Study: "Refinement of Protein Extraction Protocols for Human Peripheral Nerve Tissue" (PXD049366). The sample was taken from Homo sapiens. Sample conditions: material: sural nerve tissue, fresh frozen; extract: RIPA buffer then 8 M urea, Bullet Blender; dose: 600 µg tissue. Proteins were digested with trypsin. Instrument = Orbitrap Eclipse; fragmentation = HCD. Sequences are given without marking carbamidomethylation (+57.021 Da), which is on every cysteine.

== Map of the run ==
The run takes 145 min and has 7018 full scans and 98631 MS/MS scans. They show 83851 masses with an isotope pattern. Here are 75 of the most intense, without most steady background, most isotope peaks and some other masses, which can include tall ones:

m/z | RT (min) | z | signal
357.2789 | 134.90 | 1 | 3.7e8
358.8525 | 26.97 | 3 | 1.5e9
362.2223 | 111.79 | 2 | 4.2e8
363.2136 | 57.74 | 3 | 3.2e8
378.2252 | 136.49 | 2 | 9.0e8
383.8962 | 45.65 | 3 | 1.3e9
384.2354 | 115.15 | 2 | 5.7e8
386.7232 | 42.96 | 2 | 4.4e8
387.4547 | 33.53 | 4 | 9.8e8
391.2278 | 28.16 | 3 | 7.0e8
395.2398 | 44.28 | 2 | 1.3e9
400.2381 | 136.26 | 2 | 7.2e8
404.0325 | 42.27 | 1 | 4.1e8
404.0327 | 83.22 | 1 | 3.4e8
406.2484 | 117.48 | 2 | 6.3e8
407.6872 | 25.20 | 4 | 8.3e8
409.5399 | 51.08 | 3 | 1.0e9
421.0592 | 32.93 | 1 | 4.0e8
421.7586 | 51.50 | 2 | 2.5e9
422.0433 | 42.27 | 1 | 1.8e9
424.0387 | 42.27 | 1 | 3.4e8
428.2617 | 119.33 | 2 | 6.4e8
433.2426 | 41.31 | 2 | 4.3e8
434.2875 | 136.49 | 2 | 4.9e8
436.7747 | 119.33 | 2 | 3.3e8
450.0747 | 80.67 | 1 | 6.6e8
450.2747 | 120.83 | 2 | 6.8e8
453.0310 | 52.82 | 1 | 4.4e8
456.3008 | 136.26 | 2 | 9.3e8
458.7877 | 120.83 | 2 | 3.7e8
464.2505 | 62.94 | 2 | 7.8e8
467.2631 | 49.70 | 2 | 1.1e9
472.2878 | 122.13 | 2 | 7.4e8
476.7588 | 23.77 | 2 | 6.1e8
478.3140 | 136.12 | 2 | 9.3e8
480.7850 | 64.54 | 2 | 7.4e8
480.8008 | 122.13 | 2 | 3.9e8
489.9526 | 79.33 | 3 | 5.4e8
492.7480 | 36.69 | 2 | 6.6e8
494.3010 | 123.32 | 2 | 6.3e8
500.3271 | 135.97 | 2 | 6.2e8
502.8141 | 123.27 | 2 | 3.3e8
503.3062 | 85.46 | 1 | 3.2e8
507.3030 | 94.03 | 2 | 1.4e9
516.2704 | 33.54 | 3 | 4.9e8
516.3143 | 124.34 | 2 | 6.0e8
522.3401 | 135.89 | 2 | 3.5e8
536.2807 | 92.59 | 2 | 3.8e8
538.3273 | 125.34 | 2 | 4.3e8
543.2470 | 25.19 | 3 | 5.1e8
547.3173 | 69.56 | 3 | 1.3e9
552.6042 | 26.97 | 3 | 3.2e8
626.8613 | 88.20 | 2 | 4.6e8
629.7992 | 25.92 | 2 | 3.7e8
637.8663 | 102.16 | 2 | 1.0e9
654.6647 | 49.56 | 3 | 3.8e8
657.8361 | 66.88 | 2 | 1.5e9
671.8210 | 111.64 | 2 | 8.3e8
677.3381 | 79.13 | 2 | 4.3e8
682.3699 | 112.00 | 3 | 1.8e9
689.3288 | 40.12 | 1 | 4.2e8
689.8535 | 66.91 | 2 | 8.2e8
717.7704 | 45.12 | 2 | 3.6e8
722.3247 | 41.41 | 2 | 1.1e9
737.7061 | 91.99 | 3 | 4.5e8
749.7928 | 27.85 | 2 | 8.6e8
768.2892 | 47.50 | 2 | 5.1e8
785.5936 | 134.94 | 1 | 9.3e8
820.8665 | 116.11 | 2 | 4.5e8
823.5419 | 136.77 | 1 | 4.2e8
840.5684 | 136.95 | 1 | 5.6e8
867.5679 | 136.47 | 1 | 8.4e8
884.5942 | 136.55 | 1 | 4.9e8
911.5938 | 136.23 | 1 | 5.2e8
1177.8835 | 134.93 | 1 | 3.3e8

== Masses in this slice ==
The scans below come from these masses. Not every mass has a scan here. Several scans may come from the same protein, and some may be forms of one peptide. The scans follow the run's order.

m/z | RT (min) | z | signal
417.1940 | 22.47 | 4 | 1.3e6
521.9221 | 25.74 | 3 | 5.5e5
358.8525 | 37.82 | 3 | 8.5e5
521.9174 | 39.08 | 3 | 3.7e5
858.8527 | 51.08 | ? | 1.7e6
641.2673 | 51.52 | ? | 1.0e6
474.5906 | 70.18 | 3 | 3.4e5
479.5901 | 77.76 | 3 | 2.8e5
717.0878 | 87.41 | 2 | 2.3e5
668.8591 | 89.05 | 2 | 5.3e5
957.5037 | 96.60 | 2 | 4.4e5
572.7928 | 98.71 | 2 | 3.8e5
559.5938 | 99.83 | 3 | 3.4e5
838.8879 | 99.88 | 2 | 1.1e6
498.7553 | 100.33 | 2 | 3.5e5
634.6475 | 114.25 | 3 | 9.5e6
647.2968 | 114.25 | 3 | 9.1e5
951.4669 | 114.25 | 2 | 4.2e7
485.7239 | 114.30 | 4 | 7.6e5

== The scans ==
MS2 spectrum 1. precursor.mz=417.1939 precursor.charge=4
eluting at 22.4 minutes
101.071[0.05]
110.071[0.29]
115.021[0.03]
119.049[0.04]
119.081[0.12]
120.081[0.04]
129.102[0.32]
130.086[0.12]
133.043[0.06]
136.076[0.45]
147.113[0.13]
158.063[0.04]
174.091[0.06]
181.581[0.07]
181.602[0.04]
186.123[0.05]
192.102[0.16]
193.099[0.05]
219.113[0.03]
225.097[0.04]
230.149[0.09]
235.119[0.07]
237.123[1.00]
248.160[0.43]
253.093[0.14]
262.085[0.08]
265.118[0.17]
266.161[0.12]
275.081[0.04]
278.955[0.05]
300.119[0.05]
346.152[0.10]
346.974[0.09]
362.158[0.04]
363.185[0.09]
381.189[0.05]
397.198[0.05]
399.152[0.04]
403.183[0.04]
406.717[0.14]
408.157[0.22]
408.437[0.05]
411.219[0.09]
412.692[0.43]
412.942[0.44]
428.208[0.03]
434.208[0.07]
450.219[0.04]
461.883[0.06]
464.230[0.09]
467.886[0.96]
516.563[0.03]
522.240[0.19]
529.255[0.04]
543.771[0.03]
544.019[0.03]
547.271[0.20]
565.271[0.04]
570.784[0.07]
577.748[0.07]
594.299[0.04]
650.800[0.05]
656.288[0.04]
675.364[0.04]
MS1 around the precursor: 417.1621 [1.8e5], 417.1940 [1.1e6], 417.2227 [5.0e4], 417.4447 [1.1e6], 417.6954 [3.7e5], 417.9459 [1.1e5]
Top candidate: TYTCNVDHKPSN(deam)TK
Conf.: 0.99
Explained peaks:
110.071,imm. H
129.102,y1-H2O
130.086,y1-NH3
133.043,imm. C(cam)
136.076,imm. Y
147.113,y1
225.097,int(DH-CO)
230.149,y2-H2O
237.123,a2
248.160,y2
253.093,int(DH)
262.085,int(TC)
265.118,b2
266.161,int(HK)
275.081,int(CN)
300.119,int(PSN(deam))
363.185,y3
381.189,int(DHK)
406.717,y7^2
412.692,precursor-H2O^4
412.942,precursor-H2O^4 iso1
450.219,y4
464.230,y8^2
467.886,y12^3
522.240,y13^3
529.255,y5-H2O
547.271,y5
570.784,y10^2
650.800,y11^2
675.364,y6

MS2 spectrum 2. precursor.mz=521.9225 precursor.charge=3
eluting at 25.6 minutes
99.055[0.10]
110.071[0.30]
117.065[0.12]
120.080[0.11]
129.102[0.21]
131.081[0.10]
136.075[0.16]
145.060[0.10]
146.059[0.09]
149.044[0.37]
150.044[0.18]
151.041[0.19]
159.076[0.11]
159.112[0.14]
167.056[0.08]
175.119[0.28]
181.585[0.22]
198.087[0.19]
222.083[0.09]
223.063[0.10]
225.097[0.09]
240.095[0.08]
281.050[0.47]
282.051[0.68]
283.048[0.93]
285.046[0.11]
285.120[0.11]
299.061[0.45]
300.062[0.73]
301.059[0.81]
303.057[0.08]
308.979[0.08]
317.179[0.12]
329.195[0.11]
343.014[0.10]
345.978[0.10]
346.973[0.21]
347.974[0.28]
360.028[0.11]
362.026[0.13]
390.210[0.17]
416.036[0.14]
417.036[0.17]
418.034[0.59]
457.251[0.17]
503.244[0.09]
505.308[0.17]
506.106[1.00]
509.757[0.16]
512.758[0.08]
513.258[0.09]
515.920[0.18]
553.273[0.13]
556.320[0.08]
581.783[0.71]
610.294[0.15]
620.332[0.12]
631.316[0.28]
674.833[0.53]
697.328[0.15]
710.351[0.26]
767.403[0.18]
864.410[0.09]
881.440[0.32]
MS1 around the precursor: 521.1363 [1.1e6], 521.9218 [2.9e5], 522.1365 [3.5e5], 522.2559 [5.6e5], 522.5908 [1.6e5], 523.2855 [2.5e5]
Top candidate: GSASVGSHNFDTTKR
Conf.: 0.99
Explained peaks:
110.071,imm. H
117.065,a2
120.080,imm. F
145.060,b2
175.119,y1
198.087,b3-H2O
285.120,b4-H2O
505.308,y4
509.757,y8^2
515.920,precursor-H2O^3
553.273,y9^2
581.783,y10^2
620.332,y5
631.316,y11^2
674.833,y12^2
710.351,y13^2
767.403,y6
864.410,y7-NH3
881.440,y7

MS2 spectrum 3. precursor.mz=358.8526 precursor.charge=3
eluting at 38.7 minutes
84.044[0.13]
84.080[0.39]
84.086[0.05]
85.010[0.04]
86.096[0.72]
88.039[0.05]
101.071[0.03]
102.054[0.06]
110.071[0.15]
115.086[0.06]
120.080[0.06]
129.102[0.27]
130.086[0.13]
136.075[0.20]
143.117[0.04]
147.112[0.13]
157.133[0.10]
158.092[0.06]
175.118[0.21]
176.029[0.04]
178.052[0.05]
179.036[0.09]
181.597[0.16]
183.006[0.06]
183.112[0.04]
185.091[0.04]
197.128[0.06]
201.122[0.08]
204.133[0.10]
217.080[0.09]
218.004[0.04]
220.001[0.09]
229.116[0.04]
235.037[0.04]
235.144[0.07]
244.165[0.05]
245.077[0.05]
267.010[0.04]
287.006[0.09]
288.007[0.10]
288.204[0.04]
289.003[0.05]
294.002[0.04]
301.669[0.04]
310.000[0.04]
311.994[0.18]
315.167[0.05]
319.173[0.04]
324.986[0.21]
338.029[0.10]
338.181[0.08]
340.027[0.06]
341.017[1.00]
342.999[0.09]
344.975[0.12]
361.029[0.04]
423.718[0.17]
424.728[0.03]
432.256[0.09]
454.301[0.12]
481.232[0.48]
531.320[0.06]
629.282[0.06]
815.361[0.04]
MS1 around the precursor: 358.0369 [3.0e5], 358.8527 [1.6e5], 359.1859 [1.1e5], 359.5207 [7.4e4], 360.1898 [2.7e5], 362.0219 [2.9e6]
Top candidate: LDAEDVIGSR
Conf.: 0.98
Explained peaks:
84.044,imm. E-H2O
86.096,imm. L/I
88.039,imm. D
102.054,imm. E
158.092,y1-NH3
175.118,y1
201.122,a2
229.116,b2
315.167,y6-NH3^2
319.173,y3
423.718,y8^2
432.256,y4
481.232,y9^2
531.320,y5

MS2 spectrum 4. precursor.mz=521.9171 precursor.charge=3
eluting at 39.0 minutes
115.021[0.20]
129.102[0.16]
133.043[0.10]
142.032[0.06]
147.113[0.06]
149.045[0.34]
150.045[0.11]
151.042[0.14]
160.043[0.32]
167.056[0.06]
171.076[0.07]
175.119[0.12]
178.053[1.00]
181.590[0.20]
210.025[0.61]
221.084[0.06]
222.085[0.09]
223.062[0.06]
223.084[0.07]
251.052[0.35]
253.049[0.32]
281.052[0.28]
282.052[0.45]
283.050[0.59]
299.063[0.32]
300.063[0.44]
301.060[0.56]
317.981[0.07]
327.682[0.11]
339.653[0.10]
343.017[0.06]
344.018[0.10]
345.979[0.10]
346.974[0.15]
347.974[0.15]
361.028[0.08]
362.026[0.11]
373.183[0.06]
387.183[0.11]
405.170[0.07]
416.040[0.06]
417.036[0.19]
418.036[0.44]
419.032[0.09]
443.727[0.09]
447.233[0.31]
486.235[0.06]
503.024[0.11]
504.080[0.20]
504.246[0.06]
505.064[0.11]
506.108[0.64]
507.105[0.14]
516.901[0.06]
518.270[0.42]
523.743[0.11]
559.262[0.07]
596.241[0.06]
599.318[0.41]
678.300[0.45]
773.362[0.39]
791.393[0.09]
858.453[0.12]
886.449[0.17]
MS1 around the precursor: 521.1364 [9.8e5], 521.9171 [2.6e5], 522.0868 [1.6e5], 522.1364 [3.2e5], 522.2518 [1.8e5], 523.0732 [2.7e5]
Top candidate: no reliable match

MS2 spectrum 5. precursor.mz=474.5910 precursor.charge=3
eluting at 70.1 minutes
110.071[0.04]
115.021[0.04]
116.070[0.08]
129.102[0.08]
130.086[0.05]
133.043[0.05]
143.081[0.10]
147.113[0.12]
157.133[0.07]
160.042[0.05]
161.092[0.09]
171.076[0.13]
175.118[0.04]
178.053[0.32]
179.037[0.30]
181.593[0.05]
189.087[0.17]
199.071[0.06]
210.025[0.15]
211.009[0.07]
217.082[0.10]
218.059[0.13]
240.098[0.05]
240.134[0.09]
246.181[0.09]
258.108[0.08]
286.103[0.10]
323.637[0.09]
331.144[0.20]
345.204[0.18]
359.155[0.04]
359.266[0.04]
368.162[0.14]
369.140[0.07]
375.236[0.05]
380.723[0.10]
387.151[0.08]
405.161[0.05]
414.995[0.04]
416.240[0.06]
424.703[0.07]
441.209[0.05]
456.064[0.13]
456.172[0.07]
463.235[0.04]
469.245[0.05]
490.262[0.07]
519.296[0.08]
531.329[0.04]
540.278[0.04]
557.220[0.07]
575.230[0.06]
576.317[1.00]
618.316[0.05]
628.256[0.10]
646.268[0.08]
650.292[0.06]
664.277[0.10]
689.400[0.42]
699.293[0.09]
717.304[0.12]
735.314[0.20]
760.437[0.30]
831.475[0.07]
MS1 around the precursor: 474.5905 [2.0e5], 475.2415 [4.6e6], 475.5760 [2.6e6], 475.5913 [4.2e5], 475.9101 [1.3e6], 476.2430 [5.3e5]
Top candidate: KFVGVQLCN(deam)SLR
Conf.: 0.60
Explained peaks:
133.043,imm. C(cam)
175.118,y1
375.236,b3
490.262,y4
531.329,b5
650.292,y5

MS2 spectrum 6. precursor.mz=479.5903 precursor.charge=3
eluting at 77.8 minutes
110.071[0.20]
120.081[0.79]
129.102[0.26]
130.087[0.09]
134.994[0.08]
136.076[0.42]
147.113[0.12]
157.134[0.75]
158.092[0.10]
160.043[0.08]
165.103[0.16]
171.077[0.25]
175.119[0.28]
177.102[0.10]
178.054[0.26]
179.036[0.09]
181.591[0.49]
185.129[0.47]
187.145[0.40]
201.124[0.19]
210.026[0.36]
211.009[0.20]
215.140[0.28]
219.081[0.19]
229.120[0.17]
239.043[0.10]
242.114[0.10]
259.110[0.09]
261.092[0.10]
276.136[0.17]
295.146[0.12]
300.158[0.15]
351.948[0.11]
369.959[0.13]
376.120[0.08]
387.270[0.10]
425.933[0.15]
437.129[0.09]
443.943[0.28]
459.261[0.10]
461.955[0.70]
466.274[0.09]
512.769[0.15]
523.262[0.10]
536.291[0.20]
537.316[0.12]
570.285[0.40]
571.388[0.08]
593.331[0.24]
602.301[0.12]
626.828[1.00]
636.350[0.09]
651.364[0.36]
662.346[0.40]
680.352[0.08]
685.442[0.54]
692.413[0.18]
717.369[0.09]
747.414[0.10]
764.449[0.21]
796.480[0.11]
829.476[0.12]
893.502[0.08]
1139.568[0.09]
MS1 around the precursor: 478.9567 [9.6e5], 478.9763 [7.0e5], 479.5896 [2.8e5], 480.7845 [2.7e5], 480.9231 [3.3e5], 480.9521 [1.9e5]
Top candidate: LALDMEINAYRK
Conf.: 0.99
Explained peaks:
129.102,y1-H2O
130.087,y1-NH3
136.076,imm. Y
147.113,y1
157.134,a2
185.129,b2
300.158,int(ALD)
376.120,int(DME)
466.274,y3
512.769,y8^2
537.316,y4
570.285,y9^2
626.828,y10^2
651.364,y5
662.346,y11^2
747.414,y6-NH3
764.449,y6
893.502,y7
1139.568,y9

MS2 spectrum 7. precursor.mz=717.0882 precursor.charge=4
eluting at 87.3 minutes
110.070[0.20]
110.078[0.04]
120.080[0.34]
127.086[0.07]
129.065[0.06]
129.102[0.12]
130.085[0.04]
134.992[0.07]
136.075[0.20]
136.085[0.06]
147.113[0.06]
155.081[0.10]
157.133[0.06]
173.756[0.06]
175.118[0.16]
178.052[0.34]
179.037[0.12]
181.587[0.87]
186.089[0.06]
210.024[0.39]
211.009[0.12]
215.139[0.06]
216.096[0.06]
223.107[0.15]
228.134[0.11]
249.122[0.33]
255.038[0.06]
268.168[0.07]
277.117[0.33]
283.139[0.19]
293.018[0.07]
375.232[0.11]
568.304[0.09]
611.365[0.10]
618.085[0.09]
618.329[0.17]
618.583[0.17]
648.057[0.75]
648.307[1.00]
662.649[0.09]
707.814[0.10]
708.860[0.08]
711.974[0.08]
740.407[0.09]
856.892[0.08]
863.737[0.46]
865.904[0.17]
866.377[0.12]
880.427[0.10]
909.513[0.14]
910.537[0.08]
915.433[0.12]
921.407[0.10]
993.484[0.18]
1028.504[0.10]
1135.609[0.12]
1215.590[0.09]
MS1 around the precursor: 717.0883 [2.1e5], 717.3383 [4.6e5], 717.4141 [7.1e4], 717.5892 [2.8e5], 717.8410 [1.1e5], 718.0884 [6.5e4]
Top candidate: FEPGQSYAGVVQYSHSQ(deam)MQEHVSLR
Conf.: 0.40
Alternative assignments: FEPGQSYAGVVQYSHSQMQ(deam)EHVSLR, probability 0.40; FEPGQSYAGVVQ(deam)YSHSQMQEHVSLR, probability 0.05
Localization is not certain.
Explained peaks, taking the likeliest candidate:
110.070,imm. H
120.080,imm. F
136.075,imm. Y
175.118,y1
228.134,int(AGV)
249.122,a2
277.117,b2
283.139,int(PGQ)
375.232,y3
611.365,y5
648.057,y23^4
648.307,y23^4 iso1
662.649,y17^3
740.407,y6
856.892,y14-H2O^2
863.737,y23^3
865.904,y14^2
915.433,y15^2
993.484,y17^2
1215.590,y10

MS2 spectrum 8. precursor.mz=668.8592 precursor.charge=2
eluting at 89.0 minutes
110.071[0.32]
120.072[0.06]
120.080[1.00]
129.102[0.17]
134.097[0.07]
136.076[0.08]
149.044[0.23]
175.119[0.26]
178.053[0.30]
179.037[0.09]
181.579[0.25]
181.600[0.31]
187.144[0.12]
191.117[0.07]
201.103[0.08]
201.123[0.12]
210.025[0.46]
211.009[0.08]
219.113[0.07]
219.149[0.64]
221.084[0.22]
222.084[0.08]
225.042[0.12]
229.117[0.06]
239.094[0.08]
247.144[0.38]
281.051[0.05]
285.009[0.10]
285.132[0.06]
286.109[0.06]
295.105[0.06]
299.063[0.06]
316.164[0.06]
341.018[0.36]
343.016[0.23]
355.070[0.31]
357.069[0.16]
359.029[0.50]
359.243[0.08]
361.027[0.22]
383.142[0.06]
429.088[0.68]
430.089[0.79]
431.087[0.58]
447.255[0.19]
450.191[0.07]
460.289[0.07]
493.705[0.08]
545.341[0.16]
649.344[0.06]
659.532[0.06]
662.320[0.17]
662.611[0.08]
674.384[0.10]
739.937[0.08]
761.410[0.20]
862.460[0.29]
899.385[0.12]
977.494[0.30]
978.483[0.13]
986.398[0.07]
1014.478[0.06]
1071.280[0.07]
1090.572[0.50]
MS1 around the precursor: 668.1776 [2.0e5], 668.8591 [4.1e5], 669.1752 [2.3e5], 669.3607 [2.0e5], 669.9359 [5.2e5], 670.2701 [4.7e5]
Top candidate: FVLDTSESVALR
Conf.: 0.99
Explained peaks:
120.080,imm. F
175.119,y1
219.149,a2
247.144,b2
359.243,y3
545.341,y5
674.384,y6
761.410,y7
862.460,y8
977.494,y9
978.483,b9
1090.572,y10

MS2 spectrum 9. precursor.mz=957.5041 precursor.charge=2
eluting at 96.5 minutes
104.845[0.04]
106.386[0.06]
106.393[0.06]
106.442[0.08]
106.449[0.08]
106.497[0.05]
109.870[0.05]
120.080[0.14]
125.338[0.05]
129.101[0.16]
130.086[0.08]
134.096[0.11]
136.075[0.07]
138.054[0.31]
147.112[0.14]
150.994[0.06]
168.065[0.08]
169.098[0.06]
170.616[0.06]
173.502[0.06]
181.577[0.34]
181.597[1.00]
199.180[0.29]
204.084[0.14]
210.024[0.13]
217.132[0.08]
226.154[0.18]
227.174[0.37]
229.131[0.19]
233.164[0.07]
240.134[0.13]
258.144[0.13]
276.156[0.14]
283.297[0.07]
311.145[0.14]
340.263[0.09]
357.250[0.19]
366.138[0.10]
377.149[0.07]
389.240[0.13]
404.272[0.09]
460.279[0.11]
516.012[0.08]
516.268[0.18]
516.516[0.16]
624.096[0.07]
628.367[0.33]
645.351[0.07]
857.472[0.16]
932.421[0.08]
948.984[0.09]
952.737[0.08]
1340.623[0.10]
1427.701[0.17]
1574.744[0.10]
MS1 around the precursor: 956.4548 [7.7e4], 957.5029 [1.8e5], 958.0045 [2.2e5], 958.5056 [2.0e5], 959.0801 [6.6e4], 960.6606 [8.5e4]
Top candidate: LLLFSD(-h2o)GNSQGATPAAIEK
Conf.: 0.55
Alternative assignments: LLLFSDGNS(-h2o)QGATPAAIEK, probability 0.25; LLLFS(-h2o)DGNSQGATPAAIEK, probability 0.05
Localization is not certain.
Explained peaks, taking the likeliest candidate:
120.080,imm. F
129.101,y1-H2O
130.086,y1-NH3
147.112,y1
199.180,a2
227.174,b2
240.134,int(PAA)
258.144,y2-H2O
276.156,y2
340.263,b3
389.240,y3
460.279,y4
628.367,y6
857.472,y9
948.984,precursor-NH3^2
1340.623,y14
1427.701,y15
1574.744,y16

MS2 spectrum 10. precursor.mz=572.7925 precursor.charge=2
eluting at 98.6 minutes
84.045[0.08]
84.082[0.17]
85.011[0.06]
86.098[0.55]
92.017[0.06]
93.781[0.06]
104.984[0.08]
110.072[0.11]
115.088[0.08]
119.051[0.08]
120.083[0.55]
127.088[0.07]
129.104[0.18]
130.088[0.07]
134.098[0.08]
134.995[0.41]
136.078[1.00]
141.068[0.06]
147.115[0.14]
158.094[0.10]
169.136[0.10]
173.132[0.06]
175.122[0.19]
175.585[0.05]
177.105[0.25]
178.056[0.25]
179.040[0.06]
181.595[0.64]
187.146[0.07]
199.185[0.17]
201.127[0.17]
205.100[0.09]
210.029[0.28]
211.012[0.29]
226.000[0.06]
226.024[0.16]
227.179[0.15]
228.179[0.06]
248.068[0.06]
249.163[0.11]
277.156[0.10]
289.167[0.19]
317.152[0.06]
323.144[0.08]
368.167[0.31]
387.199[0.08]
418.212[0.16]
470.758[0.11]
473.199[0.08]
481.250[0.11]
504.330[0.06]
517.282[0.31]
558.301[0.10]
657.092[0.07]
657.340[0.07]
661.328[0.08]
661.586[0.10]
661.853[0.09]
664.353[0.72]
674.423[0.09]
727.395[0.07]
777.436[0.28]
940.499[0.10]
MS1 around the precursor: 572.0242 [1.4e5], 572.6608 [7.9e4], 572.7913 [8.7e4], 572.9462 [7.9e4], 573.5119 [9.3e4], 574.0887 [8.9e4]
Top candidate: GFYLFVEGGR
Conf.: 0.99
Explained peaks:
84.045,imm. E-H2O
86.098,imm. L/I
120.083,imm. F
136.078,imm. Y
158.094,y1-NH3
175.122,y1
177.105,a2
205.100,b2
289.167,y3
368.167,b3
418.212,y4
470.758,y8^2
481.250,b4
517.282,y5
664.353,y6
727.395,b6
777.436,y7
940.499,y8

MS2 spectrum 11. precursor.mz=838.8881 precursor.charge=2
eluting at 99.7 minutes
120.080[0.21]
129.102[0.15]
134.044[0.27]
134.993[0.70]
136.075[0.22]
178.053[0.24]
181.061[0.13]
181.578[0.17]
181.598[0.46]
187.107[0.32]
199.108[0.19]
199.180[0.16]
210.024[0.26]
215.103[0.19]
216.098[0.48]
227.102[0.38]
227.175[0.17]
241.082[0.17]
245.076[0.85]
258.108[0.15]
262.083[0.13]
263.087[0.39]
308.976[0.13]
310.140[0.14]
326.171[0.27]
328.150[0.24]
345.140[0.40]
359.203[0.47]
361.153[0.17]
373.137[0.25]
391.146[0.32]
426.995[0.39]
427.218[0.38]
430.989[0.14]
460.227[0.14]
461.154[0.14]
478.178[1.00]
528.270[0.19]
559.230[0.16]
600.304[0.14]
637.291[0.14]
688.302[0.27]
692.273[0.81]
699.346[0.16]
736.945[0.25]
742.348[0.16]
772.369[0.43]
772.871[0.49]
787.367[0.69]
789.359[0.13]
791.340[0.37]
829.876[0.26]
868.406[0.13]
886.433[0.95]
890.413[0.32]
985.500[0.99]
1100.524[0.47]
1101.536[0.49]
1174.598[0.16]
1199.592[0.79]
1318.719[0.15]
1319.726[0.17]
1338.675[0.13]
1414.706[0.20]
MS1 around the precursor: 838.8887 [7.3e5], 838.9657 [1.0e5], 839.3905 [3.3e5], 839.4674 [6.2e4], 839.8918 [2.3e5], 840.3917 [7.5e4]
Top candidate: TPEVTCVVVDVSQED
Conf.: 0.99
Explained peaks:
134.044,y1
187.107,int(VS)
199.108,b2
215.103,int(VD)
216.098,int(SQ)
227.102,int(PE)
245.076,y2-H2O
258.108,int(QE)
262.083,int(TC)
263.087,y2
310.140,b3-H2O
326.171,int(PEV)
328.150,b3
345.140,int(SQE)
361.153,int(VTC)
373.137,y3-H2O
391.146,y3
427.218,b4
461.154,y4-NH3
478.178,y4
528.270,b5
559.230,y5-H2O
688.302,b6
692.273,y6
787.367,b7
791.340,y7
829.876,precursor-H2O^2
886.433,b8
890.413,y8
985.500,b9
1100.524,b10
1101.536,b10 iso1
1199.592,b11

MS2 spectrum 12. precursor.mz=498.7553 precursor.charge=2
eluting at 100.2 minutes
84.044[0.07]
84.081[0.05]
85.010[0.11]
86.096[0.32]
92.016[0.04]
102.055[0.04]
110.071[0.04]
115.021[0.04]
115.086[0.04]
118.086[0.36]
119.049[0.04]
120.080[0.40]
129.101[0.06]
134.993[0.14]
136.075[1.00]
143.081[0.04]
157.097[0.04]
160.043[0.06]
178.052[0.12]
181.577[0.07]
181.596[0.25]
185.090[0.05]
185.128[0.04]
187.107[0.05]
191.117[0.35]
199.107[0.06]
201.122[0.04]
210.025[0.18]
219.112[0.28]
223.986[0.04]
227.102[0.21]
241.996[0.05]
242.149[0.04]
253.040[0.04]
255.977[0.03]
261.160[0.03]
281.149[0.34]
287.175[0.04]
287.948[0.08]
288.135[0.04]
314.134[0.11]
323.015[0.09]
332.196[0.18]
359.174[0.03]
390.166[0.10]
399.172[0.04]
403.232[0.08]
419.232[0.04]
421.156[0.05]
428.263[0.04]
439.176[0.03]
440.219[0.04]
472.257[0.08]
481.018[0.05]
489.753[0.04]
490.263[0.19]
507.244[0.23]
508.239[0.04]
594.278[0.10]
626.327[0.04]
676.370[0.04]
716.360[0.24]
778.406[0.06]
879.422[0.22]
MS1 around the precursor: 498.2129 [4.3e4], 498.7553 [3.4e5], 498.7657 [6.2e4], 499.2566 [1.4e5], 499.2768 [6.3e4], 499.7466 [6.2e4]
Top candidate: AFLASPEYV
Conf.: 0.99
Explained peaks:
84.044,imm. E-H2O
86.096,imm. L/I
102.055,imm. E
118.086,y1
120.080,imm. F
136.075,imm. Y
157.097,int(SP-CO)
185.090,int(SP)
185.128,int(LA)
191.117,a2
199.107,int(PE-CO)
219.112,b2
227.102,int(PE)
261.160,int(FL)
281.149,y2
314.134,int(SPE)
332.196,b3
390.166,int(PEY)
403.232,b4
472.257,b5-H2O
489.753,precursor-H2O^2
490.263,b5
507.244,y4
594.278,y5
716.360,b7
879.422,b8

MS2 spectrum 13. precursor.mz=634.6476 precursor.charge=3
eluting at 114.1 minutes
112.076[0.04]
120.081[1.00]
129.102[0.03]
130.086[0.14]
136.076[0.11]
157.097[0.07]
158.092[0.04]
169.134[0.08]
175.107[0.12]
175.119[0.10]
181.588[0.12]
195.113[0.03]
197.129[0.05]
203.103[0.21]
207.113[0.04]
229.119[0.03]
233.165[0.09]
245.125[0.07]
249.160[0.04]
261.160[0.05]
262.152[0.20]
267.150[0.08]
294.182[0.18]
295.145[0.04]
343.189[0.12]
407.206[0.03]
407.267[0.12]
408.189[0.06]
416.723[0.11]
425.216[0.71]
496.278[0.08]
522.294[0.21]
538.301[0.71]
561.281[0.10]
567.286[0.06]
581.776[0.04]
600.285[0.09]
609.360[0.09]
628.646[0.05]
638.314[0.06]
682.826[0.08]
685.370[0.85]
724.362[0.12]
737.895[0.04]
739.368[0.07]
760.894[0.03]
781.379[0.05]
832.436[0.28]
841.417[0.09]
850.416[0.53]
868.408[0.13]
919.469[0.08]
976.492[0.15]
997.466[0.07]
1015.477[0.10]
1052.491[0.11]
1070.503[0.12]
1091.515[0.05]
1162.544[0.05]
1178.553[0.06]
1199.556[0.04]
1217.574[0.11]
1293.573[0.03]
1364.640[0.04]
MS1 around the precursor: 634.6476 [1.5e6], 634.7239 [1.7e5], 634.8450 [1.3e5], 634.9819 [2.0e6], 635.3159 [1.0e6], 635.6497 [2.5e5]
Top candidate: TTPPVLDSDGSFFLYSR
Conf.: 0.99
Explained peaks:
120.081,imm. F
136.076,imm. Y
158.092,y1-NH3
169.134,int(PV-CO)
175.107,a2
175.119,y1
195.113,int(PP)
197.129,int(PV)
203.103,b2
229.119,int(LD)
233.165,int(FL-CO)
245.125,y2-NH3
261.160,int(FL)
262.152,y2
267.150,int(FF-CO)
294.182,int(PPV)
295.145,int(FF)
343.189,y5^2
407.206,y3-H2O
407.267,int(PPVL)
408.189,y3-NH3
416.723,y6^2
425.216,y3
496.278,b5
522.294,int(PPVLD)
538.301,y4
567.286,y15^3
609.360,b6
628.646,precursor-H2O^3
685.370,y5
832.436,y6
841.417,y15-H2O^2
850.416,y15^2
919.469,y7
976.492,y8
1052.491,b11-H2O
1070.503,b11
1091.515,y9
1178.553,y10
1199.556,b12-H2O
1217.574,b12
1293.573,y11
1364.640,b13

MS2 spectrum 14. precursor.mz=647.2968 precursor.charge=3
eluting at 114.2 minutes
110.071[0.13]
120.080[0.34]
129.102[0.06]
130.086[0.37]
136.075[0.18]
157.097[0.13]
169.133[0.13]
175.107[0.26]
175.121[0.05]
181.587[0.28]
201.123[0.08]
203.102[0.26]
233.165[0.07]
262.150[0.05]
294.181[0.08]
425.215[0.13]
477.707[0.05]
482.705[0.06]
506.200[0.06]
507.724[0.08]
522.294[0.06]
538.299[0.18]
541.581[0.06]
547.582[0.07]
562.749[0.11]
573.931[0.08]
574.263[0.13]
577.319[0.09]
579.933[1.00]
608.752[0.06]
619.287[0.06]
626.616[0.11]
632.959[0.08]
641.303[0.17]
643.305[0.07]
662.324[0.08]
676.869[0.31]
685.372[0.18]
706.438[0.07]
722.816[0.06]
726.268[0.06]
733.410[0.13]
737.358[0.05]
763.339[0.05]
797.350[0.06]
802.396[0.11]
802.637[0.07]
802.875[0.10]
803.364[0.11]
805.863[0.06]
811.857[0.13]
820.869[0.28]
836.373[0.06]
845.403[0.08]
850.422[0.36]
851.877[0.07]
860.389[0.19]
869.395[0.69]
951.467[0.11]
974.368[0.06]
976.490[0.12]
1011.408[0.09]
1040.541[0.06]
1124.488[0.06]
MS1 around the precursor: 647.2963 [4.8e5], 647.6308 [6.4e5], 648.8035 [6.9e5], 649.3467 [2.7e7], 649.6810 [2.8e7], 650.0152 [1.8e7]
Compared with scan 13, this peptide measures about 37.95 Da heavier. Shared peaks include scan 13's b2, y1, y2, y3, y4, y5 and y8. Moved by the same mass, divided by the ion's charge: that scan's y15^2 to 869.395, y15^3 to 579.933.
Top candidate: TTPPVLDSDGSFFLYSR and a calcium ion in place of two protons (+37.947 Da), position not fixed by the fragments
Conf.: 0.90
Explained peaks:
120.080,imm. F
136.075,imm. Y
175.107,a2
175.121,y1
203.102,b2
262.150,y2
294.181,int(PPV)
425.215,y3
522.294,int(PPVLD)
538.299,y4
547.582,y14^3
579.933,y15^3
608.752,y10^2
685.372,y5
763.339,y13-H2O^2
811.857,y14-H2O^2
820.869,y14^2
860.389,y15-H2O^2
869.395,y15^2
976.490,y8

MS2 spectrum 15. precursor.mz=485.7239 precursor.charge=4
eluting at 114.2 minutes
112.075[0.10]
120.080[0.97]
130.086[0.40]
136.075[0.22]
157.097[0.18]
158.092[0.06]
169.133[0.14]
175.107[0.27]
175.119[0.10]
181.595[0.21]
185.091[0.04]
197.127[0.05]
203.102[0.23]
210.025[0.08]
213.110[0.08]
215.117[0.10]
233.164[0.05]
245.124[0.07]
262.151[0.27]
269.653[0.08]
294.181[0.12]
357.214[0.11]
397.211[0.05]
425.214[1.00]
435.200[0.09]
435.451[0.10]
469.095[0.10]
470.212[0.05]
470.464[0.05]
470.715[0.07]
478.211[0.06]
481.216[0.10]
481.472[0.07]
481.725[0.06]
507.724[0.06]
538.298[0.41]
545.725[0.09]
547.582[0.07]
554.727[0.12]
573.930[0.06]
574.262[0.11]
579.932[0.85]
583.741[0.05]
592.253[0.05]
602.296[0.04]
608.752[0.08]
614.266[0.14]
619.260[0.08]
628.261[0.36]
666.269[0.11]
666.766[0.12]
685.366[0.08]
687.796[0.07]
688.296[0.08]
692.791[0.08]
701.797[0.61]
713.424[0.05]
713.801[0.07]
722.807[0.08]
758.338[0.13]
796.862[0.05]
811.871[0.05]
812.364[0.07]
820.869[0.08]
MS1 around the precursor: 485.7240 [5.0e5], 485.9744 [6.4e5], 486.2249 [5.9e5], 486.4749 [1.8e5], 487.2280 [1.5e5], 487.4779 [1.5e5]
The same neutral mass as scan 14, at another charge and at about the same time. Recurring here: that scan's b2, y1, y2, y3, y4, y5, y10^2 and y14^2.
Top candidate: TTPPVLDSDGSFFLYSR + a calcium ion in place of two protons (+37.947 Da) (site open)
Conf.: 0.90
Explained peaks:
120.080,imm. F
136.075,imm. Y
158.092,y1-NH3
169.133,int(PV-CO)
175.107,a2
175.119,y1
185.091,b2-H2O
197.127,int(PV)
203.102,b2
213.110,y3^2
245.124,y2-NH3
262.151,y2
269.653,y4^2
294.181,int(PPV)
397.211,b4
425.214,y3
435.200,y15^4
435.451,y15^4 iso1
481.216,precursor-H2O^4
481.472,precursor-NH3^4
481.725,precursor-NH3^4 iso1
538.298,y4
608.752,y10^2
666.269,y11^2
666.766,y11^2 iso1
685.366,y5
713.801,y12-H2O^2
722.807,y12^2
811.871,y14-H2O^2
820.869,y14^2

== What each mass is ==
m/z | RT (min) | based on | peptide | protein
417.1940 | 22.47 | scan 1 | TYTCNVDHKPSN(deam)TK | IGHG4 (or a close relative)
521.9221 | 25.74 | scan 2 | GSASVGSHNFDTTKR | COL6A1
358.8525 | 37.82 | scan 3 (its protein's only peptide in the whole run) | LDAEDVIGSR | MKI67 (rests on one peptide)
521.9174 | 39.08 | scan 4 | unlabelled | -
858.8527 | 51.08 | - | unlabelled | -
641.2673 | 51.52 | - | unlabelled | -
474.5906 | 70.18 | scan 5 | KFVGVQLCN(deam)SLR (uncertain) | ABI3BP, if the peptide is right
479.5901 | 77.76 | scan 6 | LALDMEINAYRK | LMNB2
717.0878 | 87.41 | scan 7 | FEPGQSYAGVVQYSHSQ(deam)MQEHVSLR (site uncertain) | COL6A1
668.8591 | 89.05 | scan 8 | FVLDTSESVALR | COL6A1
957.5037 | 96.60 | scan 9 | LLLFSD(-h2o)GNSQGATPAAIEK (site uncertain) | COL6A1
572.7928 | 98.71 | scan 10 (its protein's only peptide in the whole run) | GFYLFVEGGR | ALPI (rests on one peptide)
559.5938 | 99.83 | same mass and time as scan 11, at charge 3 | TPEVTCVVVDVSQED | IGHG4
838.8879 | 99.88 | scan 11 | TPEVTCVVVDVSQED | IGHG4
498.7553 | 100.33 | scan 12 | AFLASPEYV | GSTP1
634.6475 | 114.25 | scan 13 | TTPPVLDSDGSFFLYSR | IGHG4
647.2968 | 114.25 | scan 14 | TTPPVLDSDGSFFLYSR + a calcium ion in place of two protons (+37.947 Da) (site open) | IGHG4
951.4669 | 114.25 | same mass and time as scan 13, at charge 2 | TTPPVLDSDGSFFLYSR | IGHG4
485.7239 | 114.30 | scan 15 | TTPPVLDSDGSFFLYSR, carrying a calcium ion in place of two protons (+37.947 Da) at an undetermined site | IGHG4

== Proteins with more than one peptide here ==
- Scans 1, 11, 13, 14 and 15: 3 peptides of Immunoglobulin heavy constant gamma 4 (IGHG4, P01861). These scans cover residues 80-93, 136-150 and 273-289 of its 396 residues. 1 of the peptides could also come from a close relative.
- Scans 2, 7, 8 and 9: 4 peptides of Collagen alpha-1(VI) chain (COL6A1, P12109). These scans cover residues 40-51, 653-677, 836-850 and 939-957 of its 1028 residues.